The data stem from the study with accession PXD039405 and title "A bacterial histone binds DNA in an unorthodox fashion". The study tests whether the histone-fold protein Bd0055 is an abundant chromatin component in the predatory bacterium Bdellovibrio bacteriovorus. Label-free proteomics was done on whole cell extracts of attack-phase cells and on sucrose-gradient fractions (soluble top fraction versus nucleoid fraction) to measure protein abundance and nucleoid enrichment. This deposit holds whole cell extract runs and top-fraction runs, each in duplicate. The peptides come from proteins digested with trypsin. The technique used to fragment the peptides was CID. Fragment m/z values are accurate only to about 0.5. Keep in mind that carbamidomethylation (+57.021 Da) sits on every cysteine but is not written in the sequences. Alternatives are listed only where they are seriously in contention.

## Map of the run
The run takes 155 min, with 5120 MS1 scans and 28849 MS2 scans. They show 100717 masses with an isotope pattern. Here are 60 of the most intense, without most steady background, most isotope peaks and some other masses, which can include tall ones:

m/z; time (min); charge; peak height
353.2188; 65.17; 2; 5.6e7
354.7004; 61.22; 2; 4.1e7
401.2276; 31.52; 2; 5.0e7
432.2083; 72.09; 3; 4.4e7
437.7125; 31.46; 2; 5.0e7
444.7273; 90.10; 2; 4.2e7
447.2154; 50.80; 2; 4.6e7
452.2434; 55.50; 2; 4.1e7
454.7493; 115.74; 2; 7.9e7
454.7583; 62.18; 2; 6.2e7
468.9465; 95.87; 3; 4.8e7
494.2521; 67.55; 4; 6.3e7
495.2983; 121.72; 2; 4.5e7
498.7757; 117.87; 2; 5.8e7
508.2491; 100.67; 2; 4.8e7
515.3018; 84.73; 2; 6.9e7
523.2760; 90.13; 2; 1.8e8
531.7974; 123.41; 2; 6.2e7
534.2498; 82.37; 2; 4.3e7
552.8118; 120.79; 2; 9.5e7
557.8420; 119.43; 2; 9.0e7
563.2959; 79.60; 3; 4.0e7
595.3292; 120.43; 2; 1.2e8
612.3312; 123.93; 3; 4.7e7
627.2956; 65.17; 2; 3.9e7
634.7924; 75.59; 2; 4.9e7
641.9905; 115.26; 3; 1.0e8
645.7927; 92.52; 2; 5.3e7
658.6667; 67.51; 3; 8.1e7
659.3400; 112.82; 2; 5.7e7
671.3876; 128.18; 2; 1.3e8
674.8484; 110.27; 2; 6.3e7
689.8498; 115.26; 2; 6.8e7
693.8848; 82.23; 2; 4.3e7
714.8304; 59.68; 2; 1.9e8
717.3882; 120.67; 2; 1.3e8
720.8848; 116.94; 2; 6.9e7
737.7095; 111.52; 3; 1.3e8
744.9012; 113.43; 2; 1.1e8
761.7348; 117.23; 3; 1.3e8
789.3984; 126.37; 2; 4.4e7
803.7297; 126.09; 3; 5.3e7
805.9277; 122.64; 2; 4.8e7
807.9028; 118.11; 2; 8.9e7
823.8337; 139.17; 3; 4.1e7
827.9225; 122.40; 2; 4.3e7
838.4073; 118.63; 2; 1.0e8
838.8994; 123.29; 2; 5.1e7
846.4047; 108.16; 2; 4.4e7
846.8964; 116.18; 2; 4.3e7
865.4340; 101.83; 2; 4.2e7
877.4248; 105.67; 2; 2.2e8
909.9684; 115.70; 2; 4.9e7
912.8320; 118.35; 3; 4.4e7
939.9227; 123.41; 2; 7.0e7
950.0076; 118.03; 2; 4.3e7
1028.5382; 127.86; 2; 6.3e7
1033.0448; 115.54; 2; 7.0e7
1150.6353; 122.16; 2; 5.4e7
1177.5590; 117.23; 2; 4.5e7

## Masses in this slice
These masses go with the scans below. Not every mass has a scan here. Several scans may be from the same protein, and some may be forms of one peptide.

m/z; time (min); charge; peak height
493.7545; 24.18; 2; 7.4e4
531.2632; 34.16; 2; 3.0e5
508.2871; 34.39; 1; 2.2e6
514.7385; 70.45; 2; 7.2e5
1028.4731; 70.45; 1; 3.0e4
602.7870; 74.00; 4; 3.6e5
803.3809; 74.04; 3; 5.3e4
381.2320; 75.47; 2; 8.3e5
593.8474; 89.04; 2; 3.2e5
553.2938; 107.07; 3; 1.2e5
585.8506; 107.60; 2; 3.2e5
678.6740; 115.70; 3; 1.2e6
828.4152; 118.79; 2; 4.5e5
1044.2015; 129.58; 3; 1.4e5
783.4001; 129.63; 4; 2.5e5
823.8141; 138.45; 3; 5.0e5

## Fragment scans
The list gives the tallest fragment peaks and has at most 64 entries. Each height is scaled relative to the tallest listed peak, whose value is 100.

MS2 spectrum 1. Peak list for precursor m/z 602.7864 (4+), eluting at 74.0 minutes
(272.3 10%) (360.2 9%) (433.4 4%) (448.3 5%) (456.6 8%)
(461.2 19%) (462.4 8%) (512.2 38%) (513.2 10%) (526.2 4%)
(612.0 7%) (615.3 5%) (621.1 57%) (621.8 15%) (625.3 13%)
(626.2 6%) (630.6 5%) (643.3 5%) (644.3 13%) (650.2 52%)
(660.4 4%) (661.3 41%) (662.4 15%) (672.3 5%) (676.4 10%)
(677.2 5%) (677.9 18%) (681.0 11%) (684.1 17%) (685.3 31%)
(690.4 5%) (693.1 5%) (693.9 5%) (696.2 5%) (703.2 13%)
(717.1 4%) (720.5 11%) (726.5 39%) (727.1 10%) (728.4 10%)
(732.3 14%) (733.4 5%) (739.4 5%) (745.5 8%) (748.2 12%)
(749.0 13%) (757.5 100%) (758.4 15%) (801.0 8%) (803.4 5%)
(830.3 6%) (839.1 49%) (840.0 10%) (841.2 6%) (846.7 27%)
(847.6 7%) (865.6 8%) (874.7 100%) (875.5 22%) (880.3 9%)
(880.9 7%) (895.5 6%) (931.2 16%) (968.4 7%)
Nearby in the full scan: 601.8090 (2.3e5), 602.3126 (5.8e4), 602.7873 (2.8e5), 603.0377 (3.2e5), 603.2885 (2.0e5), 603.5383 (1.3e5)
Explained peaks:
- y3+ +QGR, 360.2
- y4+ +T, 461.2
- y6+ +IS, 661.3
- y7+ +A, 732.3
- y8+ +Y, 895.5
- y19+++, 676.4
- b14++, 757.5
- b15++ +Y, 839.1
- b16++ +A, 874.7
- b17++ +I, 931.2
- b20+++ +STQ, 726.5
- y6-H2O+, 643.3
- b9++ or y9++, 512.2
- b11++ or b17+++, 621.1
- y6-NH3+ or b18-H2O+++, 644.3
- b12++ or b18+++, 650.2
- y4+ isotope, 462.4
- y6+ isotope, 662.4
- y7+ isotope, 733.4
Leading candidate: ERPDHSTAEAFGSQYAISTQGR (99%)
Protein: Glutathione hydrolase proenzyme (ggt, Q6MHR2)

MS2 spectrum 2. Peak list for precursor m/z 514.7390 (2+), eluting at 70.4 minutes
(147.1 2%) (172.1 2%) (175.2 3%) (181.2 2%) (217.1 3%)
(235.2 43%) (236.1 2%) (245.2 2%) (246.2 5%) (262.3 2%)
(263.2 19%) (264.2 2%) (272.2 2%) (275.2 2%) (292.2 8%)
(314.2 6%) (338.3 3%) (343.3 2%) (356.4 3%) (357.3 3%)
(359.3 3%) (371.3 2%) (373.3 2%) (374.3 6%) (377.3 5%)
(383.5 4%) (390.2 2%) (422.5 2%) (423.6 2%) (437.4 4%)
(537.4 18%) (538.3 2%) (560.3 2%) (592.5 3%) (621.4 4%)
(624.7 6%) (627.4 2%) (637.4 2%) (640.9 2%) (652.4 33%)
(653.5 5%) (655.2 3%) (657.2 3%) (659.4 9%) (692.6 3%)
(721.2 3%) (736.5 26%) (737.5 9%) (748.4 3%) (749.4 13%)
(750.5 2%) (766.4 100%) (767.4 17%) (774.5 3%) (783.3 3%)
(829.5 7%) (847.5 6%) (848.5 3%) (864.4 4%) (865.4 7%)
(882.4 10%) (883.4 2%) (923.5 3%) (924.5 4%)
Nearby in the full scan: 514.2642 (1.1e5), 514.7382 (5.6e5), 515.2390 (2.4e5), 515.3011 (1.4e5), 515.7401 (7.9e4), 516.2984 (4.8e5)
Explained peaks:
- y1+ +K, 147.1
- y2+ +V, 246.2
- y3+ +Q, 374.3
- y4+ +Y, 537.4
- y5+ +D, 652.4
- y6+ +N, 766.4
- b2+ +DF, 263.2
- b3+ +N, 377.3
- b6+ +DYQ, 783.3
- b7+ +V, 882.4
- y3-H2O+, 356.4
- y6-H2O+, 748.4
- y6-NH3+, 749.4
- b2-H2O+, 245.2
- b3-H2O+, 359.3
- b7-H2O+, 864.4
- b7-NH3+, 865.4
- a2+, 235.2
- y4+ isotope, 538.3
- y5+ isotope, 653.5
- y6-NH3+ isotope, 750.5
- y6+ isotope, 767.4
- b7+ isotope, 883.4
Leading candidate: DFNDYQVK (99%)
Protein: Glutathione hydrolase proenzyme (ggt, Q6MHR2)

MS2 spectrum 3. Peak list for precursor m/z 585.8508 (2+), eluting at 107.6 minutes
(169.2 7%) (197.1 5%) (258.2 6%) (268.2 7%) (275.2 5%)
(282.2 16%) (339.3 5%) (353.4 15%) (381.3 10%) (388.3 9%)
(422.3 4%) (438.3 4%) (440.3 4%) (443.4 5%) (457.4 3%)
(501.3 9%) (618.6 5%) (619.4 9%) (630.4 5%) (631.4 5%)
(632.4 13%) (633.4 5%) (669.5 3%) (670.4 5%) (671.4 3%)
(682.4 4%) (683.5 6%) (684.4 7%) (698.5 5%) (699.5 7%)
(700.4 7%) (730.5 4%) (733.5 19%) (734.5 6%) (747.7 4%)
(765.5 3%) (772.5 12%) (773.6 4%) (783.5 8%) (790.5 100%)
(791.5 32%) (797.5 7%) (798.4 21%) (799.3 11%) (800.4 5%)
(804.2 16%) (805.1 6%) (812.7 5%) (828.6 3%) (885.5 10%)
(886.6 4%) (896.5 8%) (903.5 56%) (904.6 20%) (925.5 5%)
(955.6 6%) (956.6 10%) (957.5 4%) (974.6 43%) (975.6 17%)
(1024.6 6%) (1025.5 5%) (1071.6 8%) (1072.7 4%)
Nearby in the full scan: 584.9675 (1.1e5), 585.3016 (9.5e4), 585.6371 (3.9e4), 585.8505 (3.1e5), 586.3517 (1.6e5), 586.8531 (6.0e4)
Explained peaks:
- y2+ +QK, 275.2
- y3+ +I, 388.3
- y4+ +L, 501.3
- y5+ +M, 632.4
- y6+ +T, 733.5
- y7+ +G, 790.5
- y8+ +L, 903.5
- y9+ +A, 974.6
- y10+ +P, 1071.6
- b2+ +VP, 197.1
- b3+ +A, 268.2
- b4+ +L, 381.3
- b5+ +G, 438.3
- b7+ +TM, 670.4
- b8+ +L, 783.5
- b9+ +I, 896.5
- b10+ +Q, 1024.6
- y2-NH3+, 258.2
- y7-H2O+, 772.5
- y8-H2O+, 885.5
- y9-H2O+, 956.6
- b8-H2O+, 765.5
- a2+, 169.2
- a4+, 353.4
- y5+ isotope, 633.4
- y6+ isotope, 734.5
- y7-H2O+ isotope, 773.6
- y7+ isotope, 791.5
- y8+ isotope, 904.6
- y9+ isotope, 975.6
- b10+ isotope, 1025.5
- y10+ isotope, 1072.7
Leading candidate: VPALGTMLIQK (99%)
Protein: Glutathione hydrolase proenzyme (ggt, Q6MHR2)

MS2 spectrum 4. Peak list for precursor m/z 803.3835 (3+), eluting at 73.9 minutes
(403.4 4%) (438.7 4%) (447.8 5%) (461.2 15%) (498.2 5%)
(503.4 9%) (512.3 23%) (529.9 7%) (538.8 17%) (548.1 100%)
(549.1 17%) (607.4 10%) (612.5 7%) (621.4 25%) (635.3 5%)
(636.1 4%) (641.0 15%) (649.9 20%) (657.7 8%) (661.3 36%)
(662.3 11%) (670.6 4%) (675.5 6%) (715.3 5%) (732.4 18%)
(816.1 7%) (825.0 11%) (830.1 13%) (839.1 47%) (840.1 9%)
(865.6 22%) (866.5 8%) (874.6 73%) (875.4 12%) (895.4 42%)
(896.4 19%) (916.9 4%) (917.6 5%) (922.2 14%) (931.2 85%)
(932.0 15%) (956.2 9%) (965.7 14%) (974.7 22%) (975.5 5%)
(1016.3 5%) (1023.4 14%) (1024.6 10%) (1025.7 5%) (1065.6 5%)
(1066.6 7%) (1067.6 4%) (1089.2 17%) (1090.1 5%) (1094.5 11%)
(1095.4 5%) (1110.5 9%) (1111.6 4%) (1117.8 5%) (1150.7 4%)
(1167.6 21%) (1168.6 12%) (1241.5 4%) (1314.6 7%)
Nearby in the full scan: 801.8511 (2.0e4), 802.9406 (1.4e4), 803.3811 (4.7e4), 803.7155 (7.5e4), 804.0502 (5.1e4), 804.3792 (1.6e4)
Same neutral mass as scan 1, at another charge and at about the same time. Shared peaks include scan 1's b15++, b16++, b17++, y4+, y6+, y7+ and y8+.
Explained peaks:
- y4+, 461.2
- y6+ +IS, 661.3
- y7+ +A, 732.4
- y8+ +Y, 895.4
- y10+ +SQ, 1110.5
- y11+ +G, 1167.6
- y12+ +F, 1314.6
- y12++, 657.7
- y18++, 956.2
- b4+, 498.2
- b5+ +H, 635.3
- b8++ +STA, 447.8
- b10+ +EA, 1094.5
- b11+ +F, 1241.5
- b11++, 621.4
- b12++ +G, 649.9
- b15++ +SQY, 839.1
- b16++ +A, 874.6
- b17++ +I, 931.2
- b18++ +S, 974.7
- b20++ +TQ, 1089.2
- b21++ +G, 1117.8
- y7-NH3+, 715.3
- b12-H2O++, 641.0
- b16-H2O++, 865.6
- b9++ or y9++, 512.3
- b10++ or y5+, 548.1
- b9+ or y9+, 1023.4
- y6+ isotope, 662.3
- y8+ isotope, 896.4
- b10+ isotope, 1095.4
- y10+ isotope, 1111.6
- y11+ isotope, 1168.6
Leading candidate: ERPDHSTAEAFGSQYAISTQGR (99%)
Protein: Glutathione hydrolase proenzyme (ggt, Q6MHR2)

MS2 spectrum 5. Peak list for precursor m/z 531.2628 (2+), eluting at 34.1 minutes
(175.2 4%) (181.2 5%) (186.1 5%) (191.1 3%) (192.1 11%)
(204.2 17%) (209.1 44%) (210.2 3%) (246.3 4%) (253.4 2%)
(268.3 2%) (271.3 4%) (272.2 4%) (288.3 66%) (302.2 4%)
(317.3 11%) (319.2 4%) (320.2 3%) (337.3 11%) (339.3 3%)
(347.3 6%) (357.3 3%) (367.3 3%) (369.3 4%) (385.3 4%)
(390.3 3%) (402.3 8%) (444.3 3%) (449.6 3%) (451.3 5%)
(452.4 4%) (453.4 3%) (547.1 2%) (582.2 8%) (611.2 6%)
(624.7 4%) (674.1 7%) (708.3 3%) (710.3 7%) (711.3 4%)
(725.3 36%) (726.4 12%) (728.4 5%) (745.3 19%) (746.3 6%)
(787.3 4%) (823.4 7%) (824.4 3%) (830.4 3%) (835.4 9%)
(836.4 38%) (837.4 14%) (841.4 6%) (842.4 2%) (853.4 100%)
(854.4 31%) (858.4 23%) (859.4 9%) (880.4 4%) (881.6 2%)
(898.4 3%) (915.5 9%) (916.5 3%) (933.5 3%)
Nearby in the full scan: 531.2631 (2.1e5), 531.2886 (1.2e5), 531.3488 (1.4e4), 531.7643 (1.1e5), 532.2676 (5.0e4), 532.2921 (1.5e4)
Explained peaks:
- y2+ +GK, 204.2
- y3+ +I, 317.3
- y6+ +NMY, 725.3
- y7+ +Q, 853.4
- b2+ +AH, 209.1
- b3+ +Q, 337.3
- b4+ +N, 451.3
- b5+ +M, 582.2
- b6+ +Y, 745.3
- b7+ +I, 858.4
- b8+ +G, 915.5
- y2-H2O+, 186.1
- y7-H2O+, 835.4
- y7-NH3+, 836.4
- b2-H2O+, 191.1
- b2-NH3+, 192.1
- b3-H2O+, 319.2
- b7-NH3+, 841.4
- b8-NH3+, 898.4
- a2+, 181.2
- a7+, 830.4
- y6+ isotope, 726.4
- b6+ isotope, 746.3
- y7-NH3+ isotope, 837.4
- b7-NH3+ isotope, 842.4
- y7+ isotope, 854.4
- b7+ isotope, 859.4
- b8+ isotope, 916.5
Leading candidate: AHQNMYIGK (99%)
Protein: Glutathione hydrolase proenzyme (ggt, Q6MHR2)

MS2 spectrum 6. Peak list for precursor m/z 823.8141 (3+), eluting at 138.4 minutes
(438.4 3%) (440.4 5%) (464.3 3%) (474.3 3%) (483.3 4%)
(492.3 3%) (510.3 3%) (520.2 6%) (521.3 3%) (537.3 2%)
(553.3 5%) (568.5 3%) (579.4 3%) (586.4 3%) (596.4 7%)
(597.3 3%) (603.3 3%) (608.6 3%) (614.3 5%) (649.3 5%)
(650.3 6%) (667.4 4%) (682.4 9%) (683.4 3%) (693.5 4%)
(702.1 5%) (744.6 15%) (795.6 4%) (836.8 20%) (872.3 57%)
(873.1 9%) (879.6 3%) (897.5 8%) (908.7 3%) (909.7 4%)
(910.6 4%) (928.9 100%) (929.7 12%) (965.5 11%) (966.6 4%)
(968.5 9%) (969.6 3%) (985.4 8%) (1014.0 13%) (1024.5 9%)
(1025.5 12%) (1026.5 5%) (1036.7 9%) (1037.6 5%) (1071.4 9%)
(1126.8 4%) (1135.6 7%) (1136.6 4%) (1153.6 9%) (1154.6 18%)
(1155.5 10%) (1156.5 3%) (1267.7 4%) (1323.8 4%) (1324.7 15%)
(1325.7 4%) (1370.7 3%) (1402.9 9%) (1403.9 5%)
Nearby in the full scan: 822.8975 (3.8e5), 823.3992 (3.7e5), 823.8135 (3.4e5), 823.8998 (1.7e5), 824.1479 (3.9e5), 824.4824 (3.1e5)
Explained peaks:
- y3+ +HQR, 440.4
- y4+ +I, 553.3
- y5+ +E, 682.4
- y6+ +L, 795.6
- y7+ +L, 908.7
- y8+ +G, 965.5
- y9+ +A, 1036.7
- y10+ +V, 1135.6
- y10++, 568.5
- y13+ +PGL, 1402.9
- y13++, 702.1
- y16++ +VAV, 836.8
- y17++ +A, 872.3
- y18++ +L, 928.9
- y19++ +I, 985.4
- y20++ +G, 1014.0
- y21++ +D, 1071.4
- b6+, 614.3
- b9+ +LAV, 897.5
- b10+ +A, 968.5
- b6-H2O+, 596.4
- b9-H2O+, 879.6
- a6+, 586.4
- y5+ isotope, 683.4
- y8+ isotope, 966.6
- b10+ isotope, 969.6
- y9+ isotope, 1037.6
- y10+ isotope, 1136.6
- y13+ isotope, 1403.9
Leading candidate: LSQDGILAVAVPGLVAGLLEIHQR (99%)
Protein: Glutathione hydrolase proenzyme (ggt, Q6MHR2)

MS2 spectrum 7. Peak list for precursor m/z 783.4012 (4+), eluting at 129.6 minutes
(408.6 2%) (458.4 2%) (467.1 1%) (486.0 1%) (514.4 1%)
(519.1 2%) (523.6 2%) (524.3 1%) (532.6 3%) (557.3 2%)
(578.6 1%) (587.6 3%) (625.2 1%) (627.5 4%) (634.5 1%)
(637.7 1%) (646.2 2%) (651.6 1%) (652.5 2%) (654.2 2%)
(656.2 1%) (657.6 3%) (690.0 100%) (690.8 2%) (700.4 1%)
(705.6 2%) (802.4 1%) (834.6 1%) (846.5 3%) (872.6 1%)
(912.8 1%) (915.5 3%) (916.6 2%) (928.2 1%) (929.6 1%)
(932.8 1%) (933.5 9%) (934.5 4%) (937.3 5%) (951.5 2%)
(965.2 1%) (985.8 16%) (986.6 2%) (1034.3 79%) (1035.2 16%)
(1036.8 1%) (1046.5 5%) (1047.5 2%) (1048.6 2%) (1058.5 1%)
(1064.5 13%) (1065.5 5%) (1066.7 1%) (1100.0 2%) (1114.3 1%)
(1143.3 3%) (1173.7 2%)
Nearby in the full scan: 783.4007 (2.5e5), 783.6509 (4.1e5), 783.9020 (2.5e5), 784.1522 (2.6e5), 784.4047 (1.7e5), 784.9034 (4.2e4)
Explained peaks:
- y17++, 937.3
- y18++ +P, 985.8
- y18+++, 657.6
- y19++ +P, 1034.3
- y19+++, 690.0
- y20++ +M, 1100.0
- y21++ +S, 1143.3
- b7+, 846.5
- b8+ +S, 933.5
- b9+ +M, 1064.5
- b8-H2O+, 915.5
- b8-H2O+ isotope, 916.6
- b8+ isotope, 934.5
- b9+ isotope, 1065.5
Leading candidate: FHGYEVISMPPPSSGGVHVIQFLDFLEK (90%)
Protein: Glutathione hydrolase proenzyme (ggt, Q6MHR2)

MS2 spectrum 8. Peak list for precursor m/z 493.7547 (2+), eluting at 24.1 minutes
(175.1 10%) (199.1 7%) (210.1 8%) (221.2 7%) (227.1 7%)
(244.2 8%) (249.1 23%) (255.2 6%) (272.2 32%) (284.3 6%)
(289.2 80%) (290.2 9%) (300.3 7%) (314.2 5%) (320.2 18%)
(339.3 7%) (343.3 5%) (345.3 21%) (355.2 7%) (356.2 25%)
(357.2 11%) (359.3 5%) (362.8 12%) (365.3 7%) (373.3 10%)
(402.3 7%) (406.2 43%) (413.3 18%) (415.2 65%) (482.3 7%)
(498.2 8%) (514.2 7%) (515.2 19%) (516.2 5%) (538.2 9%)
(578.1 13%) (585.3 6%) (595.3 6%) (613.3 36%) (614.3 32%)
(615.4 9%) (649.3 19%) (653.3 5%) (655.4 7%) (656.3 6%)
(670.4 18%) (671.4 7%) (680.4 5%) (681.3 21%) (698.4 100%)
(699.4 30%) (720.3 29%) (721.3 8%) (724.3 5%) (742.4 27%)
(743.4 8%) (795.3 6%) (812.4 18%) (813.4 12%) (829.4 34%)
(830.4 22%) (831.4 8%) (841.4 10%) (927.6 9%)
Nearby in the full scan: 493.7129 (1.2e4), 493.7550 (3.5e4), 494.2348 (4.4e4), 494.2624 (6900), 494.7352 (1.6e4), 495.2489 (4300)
Explained peaks:
- y1+ +R, 175.1
- y2+ +N, 289.2
- y4+ +PE, 515.2
- y5+ +V, 614.3
- y6+ +E, 743.4
- y7+ +S, 830.4
- b2+ +RS, 244.2
- b3+ +E, 373.3
- b6+ +VPE, 698.4
- b7+ +N, 812.4
- y4-NH3+, 498.2
- b2-NH3+, 227.1
- b3-H2O+, 355.2
- b3-NH3+, 356.2
- b6-H2O+, 680.4
- b6-NH3+, 681.3
- b7-NH3+, 795.3
- a3+, 345.3
- a6+, 670.4
- y4+ isotope, 516.2
- y5+ isotope, 615.4
- b6+ isotope, 699.4
- y7+ isotope, 831.4
Leading candidate: RSEVPENR (99%)
Protein: Glutathione hydrolase proenzyme (ggt, Q6MHR2)

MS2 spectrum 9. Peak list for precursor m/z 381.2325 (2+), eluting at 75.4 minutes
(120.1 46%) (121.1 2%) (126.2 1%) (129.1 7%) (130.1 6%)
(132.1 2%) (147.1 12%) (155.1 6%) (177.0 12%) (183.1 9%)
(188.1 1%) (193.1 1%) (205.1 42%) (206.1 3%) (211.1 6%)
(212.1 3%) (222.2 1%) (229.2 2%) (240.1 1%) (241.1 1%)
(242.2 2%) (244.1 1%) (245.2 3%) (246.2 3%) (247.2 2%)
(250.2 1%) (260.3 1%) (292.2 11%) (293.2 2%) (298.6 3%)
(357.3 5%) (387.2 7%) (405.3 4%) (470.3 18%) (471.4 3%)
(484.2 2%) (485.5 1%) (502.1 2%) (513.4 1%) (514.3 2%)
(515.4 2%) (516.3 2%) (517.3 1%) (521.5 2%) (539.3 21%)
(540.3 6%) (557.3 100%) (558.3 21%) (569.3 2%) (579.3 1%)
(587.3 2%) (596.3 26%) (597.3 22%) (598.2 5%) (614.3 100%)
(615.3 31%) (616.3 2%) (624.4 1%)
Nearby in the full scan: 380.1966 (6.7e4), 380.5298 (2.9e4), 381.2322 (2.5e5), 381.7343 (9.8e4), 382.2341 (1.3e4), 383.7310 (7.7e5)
Explained peaks:
- y1+ +K, 147.1
- y3+ +PL, 357.3
- y4+ +L, 470.3
- y5+ +S, 557.3
- y6+ +G, 614.3
- b2+ +FG, 205.1
- b3+ +S, 292.2
- b4+ +L, 405.3
- y1-H2O+, 129.1
- y2-H2O+, 242.2
- y5-H2O+, 539.3
- y6-H2O+, 596.3
- b4-H2O+, 387.2
- b5-H2O+, 484.2
- a2+, 177.0
- a6+, 587.3
- y4+ isotope, 471.4
- y5+ isotope, 558.3
Leading candidate: FGSLPLK (99%)
Protein: Glutathione hydrolase proenzyme (ggt, Q6MHR2)

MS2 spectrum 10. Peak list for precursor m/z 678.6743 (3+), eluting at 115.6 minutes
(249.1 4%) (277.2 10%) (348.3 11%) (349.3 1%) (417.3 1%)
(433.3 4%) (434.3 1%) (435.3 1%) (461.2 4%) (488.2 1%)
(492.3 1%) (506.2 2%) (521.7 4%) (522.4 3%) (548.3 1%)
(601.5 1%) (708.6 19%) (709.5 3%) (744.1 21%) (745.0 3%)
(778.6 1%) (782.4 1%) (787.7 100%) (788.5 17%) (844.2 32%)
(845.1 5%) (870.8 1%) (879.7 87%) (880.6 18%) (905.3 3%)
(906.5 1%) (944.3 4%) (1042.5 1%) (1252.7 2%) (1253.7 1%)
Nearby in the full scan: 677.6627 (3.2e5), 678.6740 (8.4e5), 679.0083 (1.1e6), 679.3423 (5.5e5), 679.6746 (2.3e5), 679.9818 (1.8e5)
Explained peaks:
- y9+, 905.3
- y10+ +H, 1042.5
- y10++, 521.7
- y12+ +PI, 1252.7
- y13++ +Y, 708.6
- y14++ +A, 744.1
- y15++ +S, 787.7
- y16++ +I, 844.2
- y17++ +A, 879.7
- y18++ +E, 944.3
- b2+ +FE, 277.2
- b3+ +A, 348.3
- b4+ +I, 461.2
- b7+ +SAY, 782.4
- a2+, 249.1
- a4+, 433.3
- y9+ isotope, 906.5
- y12+ isotope, 1253.7
Leading candidate: FEAISAYPIHGMEEAAGIK (99%)
Protein: Iron ABC transporter (Bd1610, Q6MML7)

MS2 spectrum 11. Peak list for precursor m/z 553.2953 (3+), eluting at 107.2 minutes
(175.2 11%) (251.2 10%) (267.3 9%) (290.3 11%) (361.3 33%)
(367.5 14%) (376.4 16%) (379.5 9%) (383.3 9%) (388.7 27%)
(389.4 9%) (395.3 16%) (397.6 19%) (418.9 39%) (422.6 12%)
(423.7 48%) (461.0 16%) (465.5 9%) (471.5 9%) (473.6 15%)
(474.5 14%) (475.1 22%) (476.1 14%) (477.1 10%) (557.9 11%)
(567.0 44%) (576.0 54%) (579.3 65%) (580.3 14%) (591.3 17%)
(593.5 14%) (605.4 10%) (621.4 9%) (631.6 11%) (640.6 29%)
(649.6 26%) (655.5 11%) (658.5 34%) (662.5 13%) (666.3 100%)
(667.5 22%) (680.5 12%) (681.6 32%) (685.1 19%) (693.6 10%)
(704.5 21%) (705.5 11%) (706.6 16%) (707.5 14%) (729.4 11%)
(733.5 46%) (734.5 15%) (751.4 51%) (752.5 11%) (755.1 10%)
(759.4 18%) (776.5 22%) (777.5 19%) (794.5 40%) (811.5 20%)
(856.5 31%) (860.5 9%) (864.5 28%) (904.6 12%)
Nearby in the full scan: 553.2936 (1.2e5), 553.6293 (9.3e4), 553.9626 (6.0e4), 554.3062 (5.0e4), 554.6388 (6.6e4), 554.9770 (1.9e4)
Explained peaks:
- y1+ +R, 175.2
- y3+ +AD, 361.3
- y5+ +AF, 579.3
- y6+ +S, 666.3
- y7+ +Q, 794.5
- y14++, 729.4
- b7+, 680.5
- b8+ +A, 751.4
- b8++, 376.4
- b9+ +L, 864.5
- b12++ +QSA, 576.0
- b13++ +F, 649.6
- b14++ +A, 685.1
- b9-H2O++, 423.7
- b12-H2O++, 567.0
- b13-H2O++, 640.6
- y2+ or y5++, 290.3
- b15-H2O++ or b8-H2O+, 733.5
- y5+ isotope, 580.3
- y6+ isotope, 667.5
- b8+ isotope, 752.5
Leading candidate: SIHLAASALQSAFADR (99%)
Protein: Glutathione hydrolase proenzyme (ggt, Q6MHR2)

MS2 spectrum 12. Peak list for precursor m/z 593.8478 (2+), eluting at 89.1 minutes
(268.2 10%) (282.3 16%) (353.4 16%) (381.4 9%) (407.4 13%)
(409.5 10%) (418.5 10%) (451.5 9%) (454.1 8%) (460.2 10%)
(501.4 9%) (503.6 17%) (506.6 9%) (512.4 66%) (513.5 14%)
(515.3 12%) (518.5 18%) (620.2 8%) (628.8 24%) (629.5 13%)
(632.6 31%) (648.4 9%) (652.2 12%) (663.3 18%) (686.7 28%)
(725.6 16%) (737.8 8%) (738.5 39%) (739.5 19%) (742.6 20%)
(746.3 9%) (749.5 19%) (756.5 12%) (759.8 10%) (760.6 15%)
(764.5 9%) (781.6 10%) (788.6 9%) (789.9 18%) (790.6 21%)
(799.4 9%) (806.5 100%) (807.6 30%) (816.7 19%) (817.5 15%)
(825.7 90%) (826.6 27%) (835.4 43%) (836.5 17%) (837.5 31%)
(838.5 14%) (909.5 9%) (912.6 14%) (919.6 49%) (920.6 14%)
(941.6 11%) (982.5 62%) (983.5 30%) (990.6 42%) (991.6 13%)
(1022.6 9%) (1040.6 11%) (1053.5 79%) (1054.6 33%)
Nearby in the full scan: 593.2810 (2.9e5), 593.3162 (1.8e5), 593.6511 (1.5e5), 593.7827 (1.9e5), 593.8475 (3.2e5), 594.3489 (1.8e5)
Against scan 3, the neutral mass is about 15.99 Da heavier. Shared peaks include that scan's b3+, b4+ and y4+. Moved by the same mass: scan 3's b8+ to 799.4, b9+ to 912.6, b10+ to 1040.6, y5+ to 648.4, y6+ to 749.5.
Explained peaks:
- y4+, 501.4
- y5+ +M[Oxidation], 648.4
- y6+ +T, 749.5
- y7+ +G, 806.5
- y8+ +L, 919.6
- y9+ +A, 990.6
- b3+ +VPA, 268.2
- b4+ +L, 381.4
- b8+, 799.4
- b9+ +I, 912.6
- b10+ +Q, 1040.6
- b8-H2O+, 781.6
- b10-H2O+, 1022.6
- a4+, 353.4
- y7+ isotope, 807.6
- y8+ isotope, 920.6
- y9+ isotope, 991.6
Leading candidate: VPALGTM[Oxidation]LIQK (99%)
Protein: Glutathione hydrolase proenzyme (ggt, Q6MHR2)

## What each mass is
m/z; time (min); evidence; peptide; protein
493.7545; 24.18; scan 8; RSEVPENR; ggt
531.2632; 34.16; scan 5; AHQNMYIGK; ggt
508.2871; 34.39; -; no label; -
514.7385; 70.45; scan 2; DFNDYQVK; ggt
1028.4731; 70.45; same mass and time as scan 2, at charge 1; DFNDYQVK; ggt
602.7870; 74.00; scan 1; ERPDHSTAEAFGSQYAISTQGR; ggt
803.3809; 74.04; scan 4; ERPDHSTAEAFGSQYAISTQGR; ggt
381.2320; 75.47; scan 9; FGSLPLK; ggt
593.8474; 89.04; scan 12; VPALGTM[Oxidation]LIQK; ggt
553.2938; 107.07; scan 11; SIHLAASALQSAFADR; ggt
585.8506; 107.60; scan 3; VPALGTMLIQK; ggt
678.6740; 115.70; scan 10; FEAISAYPIHGMEEAAGIK; Iron ABC transporter (Q6MML7)
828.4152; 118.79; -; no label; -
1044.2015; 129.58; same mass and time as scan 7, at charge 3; FHGYEVISMPPPSSGGVHVIQFLDFLEK; ggt
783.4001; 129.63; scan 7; FHGYEVISMPPPSSGGVHVIQFLDFLEK; ggt
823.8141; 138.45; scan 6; LSQDGILAVAVPGLVAGLLEIHQR; ggt

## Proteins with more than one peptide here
- Scans 1, 2, 3, 4, 5, 6, 7, 8, 9, 11 and 12: 9 peptides of Glutathione hydrolase proenzyme (ggt, Q6MHR2). These scans cover residues 32-53, 119-127, 135-165, 213-223, 264-271, 280-307, 320-335 and 362-369 of its 577 residues.